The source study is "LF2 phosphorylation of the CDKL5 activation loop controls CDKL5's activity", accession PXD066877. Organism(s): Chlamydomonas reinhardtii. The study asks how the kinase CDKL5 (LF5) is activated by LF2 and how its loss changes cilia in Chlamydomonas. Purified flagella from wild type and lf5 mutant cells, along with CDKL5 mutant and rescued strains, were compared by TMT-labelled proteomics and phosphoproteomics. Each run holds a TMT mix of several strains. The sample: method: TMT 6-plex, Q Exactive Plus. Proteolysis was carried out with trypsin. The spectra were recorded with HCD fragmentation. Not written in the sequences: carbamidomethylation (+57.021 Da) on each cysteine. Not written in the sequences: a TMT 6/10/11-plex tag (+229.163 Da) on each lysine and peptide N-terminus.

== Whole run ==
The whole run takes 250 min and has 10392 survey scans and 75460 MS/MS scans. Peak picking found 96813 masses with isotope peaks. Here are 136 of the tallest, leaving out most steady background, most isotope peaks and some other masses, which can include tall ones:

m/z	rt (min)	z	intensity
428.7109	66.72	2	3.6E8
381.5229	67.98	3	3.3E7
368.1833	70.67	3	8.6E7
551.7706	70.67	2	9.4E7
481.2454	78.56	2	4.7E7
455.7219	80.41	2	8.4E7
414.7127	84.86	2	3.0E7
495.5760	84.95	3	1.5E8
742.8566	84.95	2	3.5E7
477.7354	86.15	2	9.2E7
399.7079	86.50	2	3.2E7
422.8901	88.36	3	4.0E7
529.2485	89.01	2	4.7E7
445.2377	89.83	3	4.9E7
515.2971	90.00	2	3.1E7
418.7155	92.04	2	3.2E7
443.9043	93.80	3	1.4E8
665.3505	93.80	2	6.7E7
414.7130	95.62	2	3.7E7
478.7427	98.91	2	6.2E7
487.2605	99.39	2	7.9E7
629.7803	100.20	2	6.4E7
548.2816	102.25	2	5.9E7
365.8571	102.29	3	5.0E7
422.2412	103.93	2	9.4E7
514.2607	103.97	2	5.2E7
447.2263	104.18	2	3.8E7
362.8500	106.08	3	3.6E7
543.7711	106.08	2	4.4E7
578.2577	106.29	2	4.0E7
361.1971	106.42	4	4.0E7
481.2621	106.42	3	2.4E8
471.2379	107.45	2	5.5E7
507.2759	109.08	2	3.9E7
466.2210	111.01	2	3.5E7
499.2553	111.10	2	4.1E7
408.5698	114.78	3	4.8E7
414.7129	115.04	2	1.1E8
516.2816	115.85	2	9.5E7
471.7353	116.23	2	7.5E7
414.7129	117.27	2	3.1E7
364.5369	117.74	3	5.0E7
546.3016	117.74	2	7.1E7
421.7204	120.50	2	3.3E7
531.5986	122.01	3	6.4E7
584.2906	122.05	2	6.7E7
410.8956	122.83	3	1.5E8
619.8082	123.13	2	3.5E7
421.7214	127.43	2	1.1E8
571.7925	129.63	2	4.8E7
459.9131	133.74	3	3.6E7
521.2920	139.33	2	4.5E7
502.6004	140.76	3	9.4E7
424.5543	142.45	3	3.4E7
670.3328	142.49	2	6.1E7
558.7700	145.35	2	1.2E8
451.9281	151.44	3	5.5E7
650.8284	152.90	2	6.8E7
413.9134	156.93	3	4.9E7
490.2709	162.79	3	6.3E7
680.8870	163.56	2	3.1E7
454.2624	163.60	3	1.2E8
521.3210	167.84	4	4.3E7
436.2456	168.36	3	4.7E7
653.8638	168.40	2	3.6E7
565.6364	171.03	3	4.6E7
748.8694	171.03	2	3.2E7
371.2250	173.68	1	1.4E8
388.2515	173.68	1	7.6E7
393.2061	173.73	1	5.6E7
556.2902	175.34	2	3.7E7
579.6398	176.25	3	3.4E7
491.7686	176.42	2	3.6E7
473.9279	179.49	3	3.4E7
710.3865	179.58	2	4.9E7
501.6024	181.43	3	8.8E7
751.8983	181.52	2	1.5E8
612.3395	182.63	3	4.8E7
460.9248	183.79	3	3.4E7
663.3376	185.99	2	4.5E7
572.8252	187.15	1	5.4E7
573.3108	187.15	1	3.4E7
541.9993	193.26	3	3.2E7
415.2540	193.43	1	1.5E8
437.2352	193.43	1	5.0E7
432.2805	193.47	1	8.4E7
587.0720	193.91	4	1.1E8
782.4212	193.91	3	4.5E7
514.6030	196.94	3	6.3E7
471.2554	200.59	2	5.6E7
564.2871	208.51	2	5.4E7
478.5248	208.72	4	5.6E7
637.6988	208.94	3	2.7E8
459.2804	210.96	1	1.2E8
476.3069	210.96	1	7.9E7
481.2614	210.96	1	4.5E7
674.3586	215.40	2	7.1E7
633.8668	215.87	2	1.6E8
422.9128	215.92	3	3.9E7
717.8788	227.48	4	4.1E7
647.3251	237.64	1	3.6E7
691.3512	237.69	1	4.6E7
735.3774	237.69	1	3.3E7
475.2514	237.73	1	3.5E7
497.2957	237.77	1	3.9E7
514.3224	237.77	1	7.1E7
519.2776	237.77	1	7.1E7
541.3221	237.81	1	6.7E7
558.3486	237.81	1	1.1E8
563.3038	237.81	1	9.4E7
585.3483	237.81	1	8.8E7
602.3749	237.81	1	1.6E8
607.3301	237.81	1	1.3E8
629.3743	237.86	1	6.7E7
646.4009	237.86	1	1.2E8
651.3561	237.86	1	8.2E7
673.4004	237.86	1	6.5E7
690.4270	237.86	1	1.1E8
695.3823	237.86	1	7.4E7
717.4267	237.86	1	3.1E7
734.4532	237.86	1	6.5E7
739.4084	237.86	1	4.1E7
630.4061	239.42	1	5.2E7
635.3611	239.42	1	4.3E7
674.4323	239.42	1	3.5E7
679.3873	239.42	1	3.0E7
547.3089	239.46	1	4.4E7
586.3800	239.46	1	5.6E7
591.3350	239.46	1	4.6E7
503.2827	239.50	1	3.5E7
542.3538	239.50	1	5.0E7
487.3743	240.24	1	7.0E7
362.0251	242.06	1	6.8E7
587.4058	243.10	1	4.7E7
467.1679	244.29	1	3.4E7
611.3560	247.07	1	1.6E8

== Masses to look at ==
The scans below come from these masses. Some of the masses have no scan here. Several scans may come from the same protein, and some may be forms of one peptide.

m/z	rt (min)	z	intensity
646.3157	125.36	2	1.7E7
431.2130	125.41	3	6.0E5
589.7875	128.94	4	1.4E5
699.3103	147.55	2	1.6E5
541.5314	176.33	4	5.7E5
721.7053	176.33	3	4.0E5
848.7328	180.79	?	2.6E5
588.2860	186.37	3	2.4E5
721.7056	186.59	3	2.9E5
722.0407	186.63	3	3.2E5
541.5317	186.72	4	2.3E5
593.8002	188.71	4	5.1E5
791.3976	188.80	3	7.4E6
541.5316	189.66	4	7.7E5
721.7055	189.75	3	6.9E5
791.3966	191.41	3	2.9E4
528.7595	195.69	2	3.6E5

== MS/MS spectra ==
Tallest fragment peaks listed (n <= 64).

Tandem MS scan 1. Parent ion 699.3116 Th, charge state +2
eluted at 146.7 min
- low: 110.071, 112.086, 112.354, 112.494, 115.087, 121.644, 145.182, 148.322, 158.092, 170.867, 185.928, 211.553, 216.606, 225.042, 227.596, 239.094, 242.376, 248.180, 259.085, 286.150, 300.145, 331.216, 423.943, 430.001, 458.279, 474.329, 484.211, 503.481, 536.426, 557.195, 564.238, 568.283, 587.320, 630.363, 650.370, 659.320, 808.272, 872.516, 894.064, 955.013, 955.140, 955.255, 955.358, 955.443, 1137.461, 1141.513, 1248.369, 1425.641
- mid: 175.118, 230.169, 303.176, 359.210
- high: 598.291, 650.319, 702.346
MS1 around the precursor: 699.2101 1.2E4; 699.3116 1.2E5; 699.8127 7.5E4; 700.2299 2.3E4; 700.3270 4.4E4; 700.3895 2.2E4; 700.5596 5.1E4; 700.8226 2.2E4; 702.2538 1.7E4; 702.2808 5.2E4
Best match: EVEDPS[+79.9663]EGAR [98%]
Fragment ions: y6-H3PO4 at 598.291, b4 at 702.346, parent-H3PO4^2+ at 650.319, whole tag at 230.169, y1 at 175.118, b1 at 359.210, y3 at 303.176, b3 at 587.320, b2 at 458.279, R-NH3 immonium at 112.086, y1-NH3 at 158.092, a1 at 331.216, y3-NH3 at 286.150

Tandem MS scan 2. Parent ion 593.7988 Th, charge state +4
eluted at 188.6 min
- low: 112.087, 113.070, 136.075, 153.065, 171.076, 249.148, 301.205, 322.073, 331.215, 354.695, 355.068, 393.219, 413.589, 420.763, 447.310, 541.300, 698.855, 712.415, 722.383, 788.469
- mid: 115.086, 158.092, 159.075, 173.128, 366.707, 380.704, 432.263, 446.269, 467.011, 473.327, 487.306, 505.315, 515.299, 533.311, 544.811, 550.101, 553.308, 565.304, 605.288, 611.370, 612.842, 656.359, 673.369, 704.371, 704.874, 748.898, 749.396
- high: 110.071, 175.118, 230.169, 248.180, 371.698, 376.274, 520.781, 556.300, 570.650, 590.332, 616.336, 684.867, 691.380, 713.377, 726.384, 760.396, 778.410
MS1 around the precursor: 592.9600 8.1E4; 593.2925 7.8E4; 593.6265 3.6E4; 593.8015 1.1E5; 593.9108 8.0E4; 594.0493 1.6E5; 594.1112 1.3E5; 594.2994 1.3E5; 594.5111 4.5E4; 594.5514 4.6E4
Best match: TTTGTSAGGSLAASRPNS[+79.9663]ALSR [85%] / TTTGTSAGGSLAASRPNSALS[+79.9663]R [15%]
Positional isomers that this scan does not fully resolve.
Fragment ions (first sequence): y15-H3PO4^2+ at 713.377, whole tag at 230.169, y11-H3PO4^2+ at 556.300, b4 at 590.332, y1 at 175.118, y7-H3PO4 at 726.384, y14-H3PO4^2+ at 684.867, b6-H2O at 760.396, y10-H3PO4^2+ at 520.781, b5 at 691.380, b6 at 778.410, y16-H3PO4^2+ M+1 at 749.396, b3 at 533.311, y16-H3PO4^2+ at 748.898, b3-H2O at 515.299, y12-H3PO4^2+ at 612.842, b5-H2O at 673.369, a3 at 505.315, y4 at 446.269, int TG at 159.075, y11^2+ at 605.288, y1-NH3 at 158.092, b2 at 432.263, y13-H3PO4^2+ at 656.359, R-NH3 immonium at 112.087, b1 at 331.215

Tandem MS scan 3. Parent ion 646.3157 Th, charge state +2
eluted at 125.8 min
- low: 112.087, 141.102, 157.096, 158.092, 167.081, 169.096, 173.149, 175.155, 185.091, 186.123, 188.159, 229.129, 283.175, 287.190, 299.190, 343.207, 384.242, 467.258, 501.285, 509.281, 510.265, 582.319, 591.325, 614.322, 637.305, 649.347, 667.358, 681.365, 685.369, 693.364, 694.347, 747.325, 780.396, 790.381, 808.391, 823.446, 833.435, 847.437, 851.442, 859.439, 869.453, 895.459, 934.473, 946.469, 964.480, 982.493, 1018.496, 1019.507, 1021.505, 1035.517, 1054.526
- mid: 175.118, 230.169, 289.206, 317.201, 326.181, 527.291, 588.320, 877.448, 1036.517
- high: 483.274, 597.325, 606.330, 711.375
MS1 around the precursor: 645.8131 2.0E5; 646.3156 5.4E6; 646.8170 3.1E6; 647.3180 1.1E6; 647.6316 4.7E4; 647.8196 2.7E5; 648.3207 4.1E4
Best match: SPS[+79.9663]PSPSPAR [95%]
Fragment ions: parent-H3PO4^2+ at 597.325, y7 at 711.375, b3-H3PO4 at 483.274, b1 at 317.201, y9-H3PO4 at 877.448, whole tag at 230.169, y1 at 175.118, y3-NH3 at 326.181, y5 at 527.291, a1 at 289.206, y3 at 343.207, b5-H3PO4 at 667.358, b7-H3PO4 at 851.442, y5-NH3 at 510.265, y7-H2O at 693.364, y8-H3PO4 at 780.396, b5-H2O at 747.325, int PS-H2O at 167.081, int PA at 169.096, int PS at 185.091, y1-NH3 at 158.092, y6 at 614.322, parent-H2O^2+ at 637.305, y5-H2O at 509.281, y7-NH3 at 694.347, R-NH3 immonium at 112.087, y2-NH3 at 229.129, int PA-CO at 141.102, int PS-CO at 157.096

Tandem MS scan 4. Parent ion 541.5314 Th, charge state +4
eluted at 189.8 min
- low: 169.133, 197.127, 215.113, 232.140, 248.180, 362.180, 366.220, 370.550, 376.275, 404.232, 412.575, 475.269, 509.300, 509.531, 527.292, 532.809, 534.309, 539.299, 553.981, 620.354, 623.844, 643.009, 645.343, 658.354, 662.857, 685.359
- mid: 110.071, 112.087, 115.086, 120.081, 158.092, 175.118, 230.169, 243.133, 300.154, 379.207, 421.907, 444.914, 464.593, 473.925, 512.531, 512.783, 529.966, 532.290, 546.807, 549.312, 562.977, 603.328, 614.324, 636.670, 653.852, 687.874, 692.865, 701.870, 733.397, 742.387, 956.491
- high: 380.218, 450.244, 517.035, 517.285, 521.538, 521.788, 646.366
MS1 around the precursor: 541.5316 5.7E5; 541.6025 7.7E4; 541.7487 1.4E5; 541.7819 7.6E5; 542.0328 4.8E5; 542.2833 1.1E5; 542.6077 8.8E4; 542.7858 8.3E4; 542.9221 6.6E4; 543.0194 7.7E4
Best match: SSAGARPPRPGS[+79.9663]SPVAFGR [75%] / SSAGARPPRPGSS[+79.9663]PVAFGR [20%]
Positional isomers that this scan does not fully resolve.
Fragment ions (first sequence): parent-H3PO4^4+ M+1 at 517.285, parent-H3PO4^4+ at 517.035, y4 at 450.244, b6^2+ at 380.218, y6 at 646.366, y13-H3PO4^2+ at 653.852, F immonium at 120.081, y1 at 175.118, b4 at 532.290, b9-NH3^2+ at 546.807, R-NH3 immonium at 112.087, y5 at 549.312, whole tag at 230.169, y7 at 733.397, y1-NH3 at 158.092, b11^3+ at 421.907, y3 at 379.207, y10-H3PO4 at 956.491, b5 at 603.328, b9^3+ at 370.550, y2-NH3 at 215.113, y2 at 232.140, int PV-CO at 169.133, b2 at 404.232, b3 at 475.269, b11-NH3^2+ at 623.844, y3-NH3 at 362.180, int PV at 197.127

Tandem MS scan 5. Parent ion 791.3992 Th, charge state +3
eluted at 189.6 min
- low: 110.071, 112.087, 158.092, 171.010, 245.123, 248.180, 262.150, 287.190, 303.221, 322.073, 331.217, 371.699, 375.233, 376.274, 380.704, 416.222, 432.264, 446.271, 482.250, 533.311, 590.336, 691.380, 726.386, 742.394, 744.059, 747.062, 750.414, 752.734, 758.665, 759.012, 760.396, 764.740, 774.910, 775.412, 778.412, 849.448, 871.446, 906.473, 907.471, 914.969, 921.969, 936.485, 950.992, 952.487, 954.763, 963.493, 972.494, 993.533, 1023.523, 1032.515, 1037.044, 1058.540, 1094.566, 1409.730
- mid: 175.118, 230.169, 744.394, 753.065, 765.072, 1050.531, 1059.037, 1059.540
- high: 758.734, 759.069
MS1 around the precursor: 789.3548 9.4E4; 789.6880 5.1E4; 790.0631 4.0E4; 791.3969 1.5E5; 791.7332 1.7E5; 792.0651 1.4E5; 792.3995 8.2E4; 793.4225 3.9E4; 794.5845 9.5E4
The same neutral mass as scan 2, at another charge. Shared peaks include that scan's b1, b2, b3, b4, b5, b6, y1 and y4.
Best match: TTTGTSAGGSLAASRPNS[+79.9663]ALSR [80%] / TTTGTSAGGSLAAS[+79.9663]RPNSALSR [15%]
Positional isomers that this scan does not fully resolve.
Fragment ions (first sequence): parent-H3PO4^3+ M+1 at 759.069, parent-H3PO4^3+ at 758.734, y1 at 175.118, whole tag at 230.169, b10 at 1050.531, y7-H3PO4 at 726.386, b1 at 331.217, R-NH3 immonium at 112.087, b5 at 691.380, y21-H3PO4^2+ at 972.494, b3 at 533.311, b18-H3PO4^2+ at 914.969, b10-H2O at 1032.515, b17-H2O^2+ at 871.446, b6 at 778.412, b9 at 963.493, y2 at 262.150, y2-NH3 at 245.123, b2 at 432.264, y4 at 446.271, b4 at 590.336, a1 at 303.221, b7 at 849.448, b8 at 906.473, y3 at 375.233, y20-H3PO4^2+ at 921.969, b15^2+ at 774.910, b6-H2O at 760.396, y1-NH3 at 158.092, a6 at 750.414

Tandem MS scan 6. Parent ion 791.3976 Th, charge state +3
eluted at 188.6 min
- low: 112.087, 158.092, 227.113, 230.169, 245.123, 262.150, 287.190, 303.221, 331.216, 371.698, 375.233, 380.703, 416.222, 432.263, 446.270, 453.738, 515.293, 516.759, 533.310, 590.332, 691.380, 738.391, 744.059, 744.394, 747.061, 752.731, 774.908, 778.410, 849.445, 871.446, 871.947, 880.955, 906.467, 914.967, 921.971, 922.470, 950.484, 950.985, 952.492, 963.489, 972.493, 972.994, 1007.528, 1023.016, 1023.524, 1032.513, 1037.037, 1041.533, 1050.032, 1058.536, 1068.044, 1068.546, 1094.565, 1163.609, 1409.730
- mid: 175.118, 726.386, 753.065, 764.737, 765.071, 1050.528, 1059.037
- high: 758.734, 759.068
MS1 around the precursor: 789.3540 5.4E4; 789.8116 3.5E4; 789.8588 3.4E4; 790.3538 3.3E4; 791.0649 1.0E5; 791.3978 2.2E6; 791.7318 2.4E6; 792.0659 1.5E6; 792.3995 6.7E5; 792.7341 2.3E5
Same neutral mass as scan 2, in a different charge state and at about the same time. The peaks in common include that scan's b1, b2, b3, b4, b5, b6, y1 and y4.
Best match: TTTGTSAGGSLAASRPNS[+79.9663]ALSR [95%]
Fragment ions: parent-H3PO4^3+ M+1 at 759.068, parent-H3PO4^3+ at 758.734, y7-H3PO4 at 726.386, y1 at 175.118, b10 at 1050.528, whole tag at 230.169, y21-H3PO4^2+ M+1 at 972.994, b1 at 331.216, y4 at 446.270, b10-H2O at 1032.513, b5 at 691.380, y2 at 262.150, b6 at 778.410, b15^2+ at 774.908, y21-H3PO4^2+ at 972.493, y20-H3PO4^2+ M+1 at 922.470, b17-NH3^2+ at 871.947, b18-H3PO4^2+ at 914.967, b7 at 849.445, b2 at 432.263, b9 at 963.489, b19-H3PO4^2+ M+1 at 950.985, b17-H2O^2+ at 871.446, y2-NH3 at 245.123, b4 at 590.332, R-NH3 immonium at 112.087, a1 at 303.221, b3 at 533.310, y20-H3PO4^2+ at 921.971, y1-NH3 at 158.092, b19-H3PO4^2+ at 950.484, b8 at 906.467, y3 at 375.233, b11 at 1163.609

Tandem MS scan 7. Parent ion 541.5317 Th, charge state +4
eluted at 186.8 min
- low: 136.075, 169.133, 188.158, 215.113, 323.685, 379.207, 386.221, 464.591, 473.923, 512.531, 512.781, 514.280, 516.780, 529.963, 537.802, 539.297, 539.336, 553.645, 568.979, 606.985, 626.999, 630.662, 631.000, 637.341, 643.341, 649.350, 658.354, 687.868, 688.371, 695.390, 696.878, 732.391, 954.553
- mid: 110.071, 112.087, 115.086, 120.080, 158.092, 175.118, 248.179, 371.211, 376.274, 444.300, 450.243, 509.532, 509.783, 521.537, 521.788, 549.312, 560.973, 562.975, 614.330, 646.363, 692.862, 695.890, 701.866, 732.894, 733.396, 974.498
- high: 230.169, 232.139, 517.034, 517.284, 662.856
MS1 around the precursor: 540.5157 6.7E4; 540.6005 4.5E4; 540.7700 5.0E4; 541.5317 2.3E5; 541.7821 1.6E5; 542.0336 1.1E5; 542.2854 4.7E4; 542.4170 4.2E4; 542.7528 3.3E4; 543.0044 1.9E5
Best match: S[+79.9663]SAGARPPRPGSSPVAFGR [55%] / SS[+79.9663]AGARPPRPGSSPVAFGR [40%]
Positional isomers that this scan does not fully resolve.
Fragment ions (first sequence): parent-H3PO4^4+ M+1 at 517.284, parent-H3PO4^4+ at 517.034, y13^2+ at 662.856, y2 at 232.139, whole tag at 230.169, y4 at 450.243, y1 at 175.118, y6 at 646.363, R-NH3 immonium at 112.087, b6-H3PO4^2+ at 371.211, F immonium at 120.080, y1-NH3 at 158.092, y10 at 974.498, y5 at 549.312, y7 at 733.396, y14-NH3^2+ M+1 at 732.894, y12^2+ at 614.330, b2-H3PO4 at 386.221, y2-NH3 at 215.113, y14-NH3^2+ at 732.391, y6^2+ at 323.685, y3 at 379.207, b4-H3PO4 at 514.280

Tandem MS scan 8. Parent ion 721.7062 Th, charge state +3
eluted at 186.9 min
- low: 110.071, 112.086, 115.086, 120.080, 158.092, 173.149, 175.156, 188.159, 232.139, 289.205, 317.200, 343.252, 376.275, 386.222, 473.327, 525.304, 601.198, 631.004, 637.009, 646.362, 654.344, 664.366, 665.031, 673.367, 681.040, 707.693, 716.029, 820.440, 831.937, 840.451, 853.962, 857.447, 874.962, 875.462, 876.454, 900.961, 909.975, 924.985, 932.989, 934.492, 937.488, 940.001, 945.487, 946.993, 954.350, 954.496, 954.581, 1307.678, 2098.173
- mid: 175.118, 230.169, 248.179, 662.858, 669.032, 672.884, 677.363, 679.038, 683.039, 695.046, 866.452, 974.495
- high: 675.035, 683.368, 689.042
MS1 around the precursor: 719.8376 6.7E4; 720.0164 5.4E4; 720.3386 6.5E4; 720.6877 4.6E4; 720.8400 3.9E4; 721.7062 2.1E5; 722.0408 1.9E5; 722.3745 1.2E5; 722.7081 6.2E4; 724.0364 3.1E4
Best match: SS[+79.9663]AGARPPRPGSSPVAFGR [98%]
Fragment ions: parent-H3PO4^3+ at 689.042, whole tag at 230.169, y1 at 175.118, y10 at 974.495, y13^2+ at 662.858, R-NH3 immonium at 112.086, y6 at 646.362, b1 at 317.200, y1-NH3 at 158.092, F immonium at 120.080, y18-H3PO4^2+ M+1 at 875.462, b2-H3PO4 at 386.222, y13-NH3 at 1307.678, parent-NH3^3+ at 716.029, y13-NH3^2+ at 654.344, a1 at 289.205, y2 at 232.139, y18-H3PO4^2+ at 874.962, y17-NH3^2+ at 831.937, y17^2+ at 840.451

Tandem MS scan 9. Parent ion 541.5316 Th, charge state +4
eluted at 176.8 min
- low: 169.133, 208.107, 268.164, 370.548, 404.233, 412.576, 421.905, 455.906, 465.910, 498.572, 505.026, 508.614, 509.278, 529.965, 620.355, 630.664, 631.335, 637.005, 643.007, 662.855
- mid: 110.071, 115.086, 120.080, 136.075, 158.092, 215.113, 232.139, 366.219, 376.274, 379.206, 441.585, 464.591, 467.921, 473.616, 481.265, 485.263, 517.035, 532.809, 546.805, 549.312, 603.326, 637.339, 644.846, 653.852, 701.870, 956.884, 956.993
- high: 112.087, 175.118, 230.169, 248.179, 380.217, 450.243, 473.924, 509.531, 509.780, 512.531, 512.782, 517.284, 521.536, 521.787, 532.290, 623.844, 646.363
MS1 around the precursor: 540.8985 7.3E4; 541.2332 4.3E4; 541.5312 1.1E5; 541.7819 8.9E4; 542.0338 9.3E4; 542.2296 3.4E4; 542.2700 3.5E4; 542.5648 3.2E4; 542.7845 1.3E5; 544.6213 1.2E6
Same neutral mass as scan 8, in a different charge state, but 10 min earlier. A modification may sit on another residue here, which would move the fragments between the two sites. Recurring here: scan 8's y1, y2 and y6.
Best match: SSAGARPPRPGSS[+79.9663]PVAFGR [85%] / SSAGARPPRPGS[+79.9663]SPVAFGR [10%]
Positional isomers that this scan does not fully resolve.
Fragment ions (first sequence): y6 at 646.363, whole tag at 230.169, b6^2+ at 380.217, y1 at 175.118, parent-H3PO4^4+ M+1 at 517.284, y4 at 450.243, b11-NH3^2+ at 623.844, R-NH3 immonium at 112.087, b4 at 532.290, y2 at 232.139, b9-NH3^2+ at 546.805, F immonium at 120.080, y1-NH3 at 158.092, parent-H3PO4^4+ at 517.035, y13-H3PO4^2+ at 653.852, y3 at 379.206, y5 at 549.312, b5 at 603.326, y2-NH3 at 215.113, b9^3+ at 370.548, int PVA at 268.164, b11^3+ at 421.905, b2 at 404.233

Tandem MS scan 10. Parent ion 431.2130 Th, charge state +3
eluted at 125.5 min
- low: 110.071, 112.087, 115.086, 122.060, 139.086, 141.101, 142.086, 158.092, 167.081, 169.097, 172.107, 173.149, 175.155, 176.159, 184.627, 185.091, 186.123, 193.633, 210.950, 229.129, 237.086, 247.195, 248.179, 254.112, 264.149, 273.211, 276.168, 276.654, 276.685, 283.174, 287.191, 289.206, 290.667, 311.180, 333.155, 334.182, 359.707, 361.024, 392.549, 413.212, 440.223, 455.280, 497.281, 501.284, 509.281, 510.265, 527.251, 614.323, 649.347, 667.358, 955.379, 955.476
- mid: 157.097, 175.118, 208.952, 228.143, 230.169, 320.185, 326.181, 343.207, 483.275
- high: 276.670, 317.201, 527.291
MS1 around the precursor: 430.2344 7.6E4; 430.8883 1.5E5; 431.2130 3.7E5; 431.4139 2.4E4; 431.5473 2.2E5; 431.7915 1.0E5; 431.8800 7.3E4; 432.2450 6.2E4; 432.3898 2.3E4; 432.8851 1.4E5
Same neutral mass as scan 3, in a different charge state and at about the same time. The peaks in common include scan 3's b1, y1, y3, y5 and y6.
Best match: SPS[+79.9663]PSPSPAR [80%] / SPSPS[+79.9663]PSPAR [15%]
Positional isomers that this scan does not fully resolve.
Fragment ions (first sequence): y5 at 527.291, b1 at 317.201, y1 at 175.118, b3-H3PO4 at 483.275, y3 at 343.207, int PS-CO at 157.097, whole tag at 230.169, y2-H2O at 228.143, y3-NH3 at 326.181, int PS at 185.091, y5-H2O at 509.281, y6 at 614.323, b5-H3PO4 at 667.358, int PS-H2O at 167.081, y5^2+ at 264.149, R-NH3 immonium at 112.087, int PA at 169.097, a1 at 289.206, y1-NH3 at 158.092, y3^2+ at 172.107, y5-NH3 at 510.265, int PA-CO at 141.101, y2-NH3 at 229.129, y4-NH3 at 413.212

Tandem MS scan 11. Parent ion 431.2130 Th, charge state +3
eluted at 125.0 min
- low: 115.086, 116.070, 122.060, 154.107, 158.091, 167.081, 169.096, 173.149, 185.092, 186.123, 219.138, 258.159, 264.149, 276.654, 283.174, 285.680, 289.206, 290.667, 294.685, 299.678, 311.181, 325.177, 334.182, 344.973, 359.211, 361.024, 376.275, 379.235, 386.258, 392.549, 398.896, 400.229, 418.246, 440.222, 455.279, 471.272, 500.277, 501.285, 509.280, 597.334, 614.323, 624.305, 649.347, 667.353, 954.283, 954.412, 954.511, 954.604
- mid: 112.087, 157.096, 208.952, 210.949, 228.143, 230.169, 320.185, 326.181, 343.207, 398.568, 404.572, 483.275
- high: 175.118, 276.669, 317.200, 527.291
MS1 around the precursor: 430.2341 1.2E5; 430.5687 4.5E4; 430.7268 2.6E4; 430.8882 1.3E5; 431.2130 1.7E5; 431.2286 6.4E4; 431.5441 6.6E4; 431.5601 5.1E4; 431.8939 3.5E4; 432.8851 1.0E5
Same neutral mass as scan 3, at another charge. Recurring here: scan 3's b1, y1, y3, y5 and y6.
Best match: SPS[+79.9663]PSPSPAR [75%] / SPSPS[+79.9663]PSPAR [20%]
Positional isomers that this scan does not fully resolve.
Fragment ions (first sequence): y5 at 527.291, b1 at 317.200, y1 at 175.118, y3 at 343.207, b3-H3PO4 at 483.275, whole tag at 230.169, y2-H2O at 228.143, y3-NH3 at 326.181, R-NH3 immonium at 112.087, y5^2+ at 264.149, y5-H2O at 509.280, y1-NH3 at 158.091, a1 at 289.206, y6 at 614.323, b5-H3PO4 at 667.353, a2 at 386.258

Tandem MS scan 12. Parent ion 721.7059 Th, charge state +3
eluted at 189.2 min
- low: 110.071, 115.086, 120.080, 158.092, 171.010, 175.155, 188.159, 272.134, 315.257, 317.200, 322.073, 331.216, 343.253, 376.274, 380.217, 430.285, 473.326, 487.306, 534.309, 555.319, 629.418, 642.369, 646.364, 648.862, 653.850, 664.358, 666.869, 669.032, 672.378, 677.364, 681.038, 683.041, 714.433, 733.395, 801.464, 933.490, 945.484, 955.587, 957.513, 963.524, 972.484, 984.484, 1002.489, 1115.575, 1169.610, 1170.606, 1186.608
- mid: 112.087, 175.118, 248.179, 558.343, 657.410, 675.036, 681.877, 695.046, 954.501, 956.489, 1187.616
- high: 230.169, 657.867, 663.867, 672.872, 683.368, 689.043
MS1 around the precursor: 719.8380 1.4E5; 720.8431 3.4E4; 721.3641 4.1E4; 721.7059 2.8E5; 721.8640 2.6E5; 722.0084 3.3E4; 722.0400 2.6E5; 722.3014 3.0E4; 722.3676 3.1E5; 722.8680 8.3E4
Same precursor as scan 8, but 2 min later. A modification may sit on another residue here, which would move the fragments between the two sites. Recurring here: that scan's b1, y1 and y6.
Best match: SSAGARPPRPGS[+79.9663]SPVAFGR [85%]
Fragment ions: whole tag at 230.169, parent-H3PO4^3+ at 689.043, y1 at 175.118, R-NH3 immonium at 112.087, y10-H3PO4 at 956.489, y1-NH3 at 158.092, F immonium at 120.080, y6 at 646.364, b6^2+ at 380.217, y13-H3PO4^2+ at 653.850, b9^2+ at 555.319, b12-H3PO4^2+ at 666.869, b1 at 317.200, y7 at 733.395

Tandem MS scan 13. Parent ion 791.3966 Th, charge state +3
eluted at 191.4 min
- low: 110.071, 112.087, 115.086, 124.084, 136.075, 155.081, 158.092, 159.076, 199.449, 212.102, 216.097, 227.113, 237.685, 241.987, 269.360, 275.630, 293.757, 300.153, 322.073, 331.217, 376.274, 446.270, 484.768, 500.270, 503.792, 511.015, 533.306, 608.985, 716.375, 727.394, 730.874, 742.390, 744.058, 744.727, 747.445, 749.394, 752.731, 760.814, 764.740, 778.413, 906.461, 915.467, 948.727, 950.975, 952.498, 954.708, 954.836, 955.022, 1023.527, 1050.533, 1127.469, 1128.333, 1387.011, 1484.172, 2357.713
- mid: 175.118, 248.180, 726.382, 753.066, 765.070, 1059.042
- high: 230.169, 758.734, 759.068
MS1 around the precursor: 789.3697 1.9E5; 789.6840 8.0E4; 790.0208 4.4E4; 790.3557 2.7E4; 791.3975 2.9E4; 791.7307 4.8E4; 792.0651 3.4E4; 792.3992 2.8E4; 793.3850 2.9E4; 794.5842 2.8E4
Same neutral mass as scan 2, in a different charge state, but 3 min later. Shared peaks include scan 2's b1, b3, b6, y1 and y4.
Best match: TTTGTSAGGSLAASRPNS[+79.9663]ALSR [80%]
Fragment ions: parent-H3PO4^3+ M+1 at 759.068, parent-H3PO4^3+ at 758.734, whole tag at 230.169, y1 at 175.118, y7-H3PO4 at 726.382, b10 at 1050.533, b6 at 778.413, b1 at 331.217, R-NH3 immonium at 112.087, y4 at 446.270, b3 at 533.306, y1-NH3 at 158.092, b8 at 906.461, int SAG at 216.097

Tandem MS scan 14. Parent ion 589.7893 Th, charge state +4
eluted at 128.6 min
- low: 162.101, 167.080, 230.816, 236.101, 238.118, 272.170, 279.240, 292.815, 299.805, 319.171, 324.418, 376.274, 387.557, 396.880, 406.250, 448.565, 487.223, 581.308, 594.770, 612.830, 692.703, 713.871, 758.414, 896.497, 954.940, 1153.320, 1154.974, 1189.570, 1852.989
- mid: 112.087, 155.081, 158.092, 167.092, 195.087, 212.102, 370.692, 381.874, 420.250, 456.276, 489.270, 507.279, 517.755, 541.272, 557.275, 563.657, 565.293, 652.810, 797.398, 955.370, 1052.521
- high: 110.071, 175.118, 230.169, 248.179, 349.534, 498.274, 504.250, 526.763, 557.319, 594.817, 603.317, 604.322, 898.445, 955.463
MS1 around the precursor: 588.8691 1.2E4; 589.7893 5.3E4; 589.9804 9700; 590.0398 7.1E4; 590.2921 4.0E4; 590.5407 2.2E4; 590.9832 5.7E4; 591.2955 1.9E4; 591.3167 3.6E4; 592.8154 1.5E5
Best match: SRPPTASS[+79.9663]PNPGTGHVNAGSR [70%] / SRPPTAS[+79.9663]SPNPGTGHVNAGSR [30%]
Positional isomers that this scan does not fully resolve.
Fragment ions (first sequence): b8-H3PO4^2+ at 498.274, H immonium at 110.071, y5 at 504.250, whole tag at 230.169, y6 at 603.317, y1 at 175.118, y10 at 955.463, y11^2+ at 526.763, y9 at 898.445, y11 at 1052.521, y8 at 797.398, y7^2+ at 370.692, b10^2+ at 652.810, int PG at 155.081, b6^2+ at 420.250, y11-H2O^2+ at 517.755, int GH-CO at 167.092, R-NH3 immonium at 112.087, parent-H3PO4^4+ at 565.293, int PN at 212.102, y1-NH3 at 158.092, b2-NH3 at 456.276, int GH at 195.087, y5-NH3 at 487.223, y3 at 319.171

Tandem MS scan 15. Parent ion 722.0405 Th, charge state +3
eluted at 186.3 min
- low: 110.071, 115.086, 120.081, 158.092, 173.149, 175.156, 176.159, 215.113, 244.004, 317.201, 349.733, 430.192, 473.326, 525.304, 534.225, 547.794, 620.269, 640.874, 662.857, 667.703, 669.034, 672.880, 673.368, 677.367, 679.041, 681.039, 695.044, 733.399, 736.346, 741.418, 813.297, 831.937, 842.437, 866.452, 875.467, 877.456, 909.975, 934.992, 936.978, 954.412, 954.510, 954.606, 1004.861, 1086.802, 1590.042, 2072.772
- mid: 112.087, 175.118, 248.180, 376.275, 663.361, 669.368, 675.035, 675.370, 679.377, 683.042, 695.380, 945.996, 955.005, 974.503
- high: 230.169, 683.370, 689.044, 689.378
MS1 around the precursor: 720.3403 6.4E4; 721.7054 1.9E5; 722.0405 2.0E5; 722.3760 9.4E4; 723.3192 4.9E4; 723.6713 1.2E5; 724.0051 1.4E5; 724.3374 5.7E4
Best match: SS[+79.9663]AGARPPRPGSSPVAFGR with an M+1 precursor [85%] / S[+79.9663]SAGARPPRPGSSPVAFGR with an M+1 precursor [5%]
Positional isomers that this scan does not fully resolve.
Fragment ions (first sequence): parent-H3PO4^3+ M+1 at 689.378, parent-H3PO4^3+ at 689.044, whole tag at 230.169, y10 at 974.503, y1 at 175.118, y13^2+ M+1 at 663.361, R-NH3 immonium at 112.087, y13^2+ at 662.857, b1 at 317.201, y9 at 877.456, y17-NH3^2+ at 831.937, F immonium at 120.081, b6-H3PO4 at 741.418, y2-NH3 at 215.113, y7 at 733.399, y1-NH3 at 158.092

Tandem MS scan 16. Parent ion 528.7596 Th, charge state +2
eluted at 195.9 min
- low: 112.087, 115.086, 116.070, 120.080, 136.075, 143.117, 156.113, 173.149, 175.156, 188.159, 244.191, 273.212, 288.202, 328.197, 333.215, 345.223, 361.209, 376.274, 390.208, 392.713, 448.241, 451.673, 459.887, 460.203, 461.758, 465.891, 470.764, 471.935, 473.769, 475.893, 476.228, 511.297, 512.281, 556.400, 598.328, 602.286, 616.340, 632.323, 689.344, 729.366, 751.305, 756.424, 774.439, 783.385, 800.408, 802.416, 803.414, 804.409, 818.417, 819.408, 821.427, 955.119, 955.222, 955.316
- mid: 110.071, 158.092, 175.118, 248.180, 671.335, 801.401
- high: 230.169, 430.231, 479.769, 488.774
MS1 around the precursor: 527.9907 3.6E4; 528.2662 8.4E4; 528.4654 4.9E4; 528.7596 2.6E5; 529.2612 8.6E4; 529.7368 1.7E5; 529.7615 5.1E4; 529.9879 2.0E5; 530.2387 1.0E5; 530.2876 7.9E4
Best match: MS[+79.9663]PSGLR [60%] / MSPS[+79.9663]GLR [10%]
Positional isomers that this scan does not fully resolve.
Fragment ions (first sequence): parent-H3PO4^2+ at 479.769, whole tag at 230.169, b2-H3PO4 at 430.231, y1 at 175.118, y1-NH3 at 158.092, b5-H3PO4 at 671.335, R-NH3 immonium at 112.087, b1 at 361.209, a1 at 333.215, y6-H3PO4 at 598.328, y3 at 345.223, y5-NH3 at 512.281, y5-H2O at 511.297, y2 at 288.202, b5-H2O at 751.305, y3-NH3 at 328.197

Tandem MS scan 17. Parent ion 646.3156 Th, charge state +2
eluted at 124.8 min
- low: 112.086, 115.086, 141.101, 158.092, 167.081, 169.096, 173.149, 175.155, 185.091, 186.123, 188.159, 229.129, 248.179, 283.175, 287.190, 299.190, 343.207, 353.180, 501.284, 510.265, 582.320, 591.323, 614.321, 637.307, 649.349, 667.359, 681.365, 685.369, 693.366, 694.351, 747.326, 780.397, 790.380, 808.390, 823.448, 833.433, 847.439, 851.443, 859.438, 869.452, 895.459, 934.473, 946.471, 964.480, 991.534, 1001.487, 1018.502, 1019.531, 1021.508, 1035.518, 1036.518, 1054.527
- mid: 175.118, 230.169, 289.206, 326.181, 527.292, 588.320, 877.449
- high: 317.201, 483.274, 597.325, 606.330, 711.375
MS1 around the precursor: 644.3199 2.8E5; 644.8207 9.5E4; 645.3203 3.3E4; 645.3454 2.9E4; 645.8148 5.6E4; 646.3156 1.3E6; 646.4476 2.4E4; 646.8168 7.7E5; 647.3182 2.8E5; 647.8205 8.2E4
The same precursor as scan 3. Shared peaks include scan 3's b1, y1, y3, y5, y6 and y7.
Best match: SPS[+79.9663]PSPSPAR [95%]
Fragment ions: parent-H3PO4^2+ at 597.325, y7 at 711.375, b3-H3PO4 at 483.274, b1 at 317.201, y9-H3PO4 at 877.449, whole tag at 230.169, y5 at 527.292, y1 at 175.118, y3-NH3 at 326.181, a1 at 289.206, b5-H3PO4 at 667.359, y3 at 343.207, b7-H3PO4 at 851.443, y5-NH3 at 510.265, y7-H2O at 693.366, b5-H2O at 747.326, int PA at 169.096, parent-H2O^2+ at 637.307, y8-H3PO4 at 780.397, b9-H3PO4 at 1019.531, int PS-H2O at 167.081, R-NH3 immonium at 112.086, int PS at 185.091, y1-NH3 at 158.092, y2-NH3 at 229.129, int PA-CO at 141.101, int PSPA at 353.180, y6 at 614.321, y7-NH3 at 694.351

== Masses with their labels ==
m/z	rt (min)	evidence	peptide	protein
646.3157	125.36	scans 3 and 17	SPS[+79.9663]PSPSPAR	Uncharacterized protein (A0A2K3E1D8)
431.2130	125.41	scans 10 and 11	SPS[+79.9663]PSPSPAR (site uncertain)	Uncharacterized protein (A0A2K3E1D8)
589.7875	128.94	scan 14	SRPPTASS[+79.9663]PNPGTGHVNAGSR (site uncertain)	Uncharacterized protein (A0A2K3E1D8)
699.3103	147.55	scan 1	EVEDPS[+79.9663]EGAR	Uncharacterized protein (A0A2K3E1D8)
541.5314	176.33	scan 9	SSAGARPPRPGSS[+79.9663]PVAFGR (site uncertain)	Uncharacterized protein (A0A2K3E1D8)
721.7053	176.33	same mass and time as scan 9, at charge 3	SSAGARPPRPGSS[+79.9663]PVAFGR (site uncertain)	Uncharacterized protein (A0A2K3E1D8)
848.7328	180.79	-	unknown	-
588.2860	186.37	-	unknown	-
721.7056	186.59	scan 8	SS[+79.9663]AGARPPRPGSSPVAFGR	Uncharacterized protein (A0A2K3E1D8)
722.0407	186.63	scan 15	SS[+79.9663]AGARPPRPGSSPVAFGR with an M+1 precursor (site uncertain)	Uncharacterized protein (A0A2K3E1D8)
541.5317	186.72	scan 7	S[+79.9663]SAGARPPRPGSSPVAFGR (site uncertain)	Uncharacterized protein (A0A2K3E1D8)
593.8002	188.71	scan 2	TTTGTSAGGSLAASRPNS[+79.9663]ALSR (site uncertain)	Uncharacterized protein (A0A2K3E1D8)
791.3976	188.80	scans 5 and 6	TTTGTSAGGSLAASRPNS[+79.9663]ALSR	Uncharacterized protein (A0A2K3E1D8)
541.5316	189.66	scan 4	SSAGARPPRPGS[+79.9663]SPVAFGR (site uncertain)	Uncharacterized protein (A0A2K3E1D8)
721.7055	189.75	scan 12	SSAGARPPRPGS[+79.9663]SPVAFGR	Uncharacterized protein (A0A2K3E1D8)
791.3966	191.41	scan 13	TTTGTSAGGSLAASRPNS[+79.9663]ALSR (uncertain)	Uncharacterized protein (A0A2K3E1D8), if the peptide is right
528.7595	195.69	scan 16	MS[+79.9663]PSGLR (uncertain)	Uncharacterized protein (A0A2K3E1D8), if the peptide is right

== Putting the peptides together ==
- Scans 1, 2, 3, 4, 5, 6, 7, 8, 9, 10, 11, 12, 14, 15 and 17: 5 peptides of Uncharacterized protein (CHLRE_02g091900v5, A0A2K3E1D8). These scans cover residues 285-294, 592-610, 641-671 and 1065-1086 of its 1109 residues. Scans 13 and 16 may belong here too.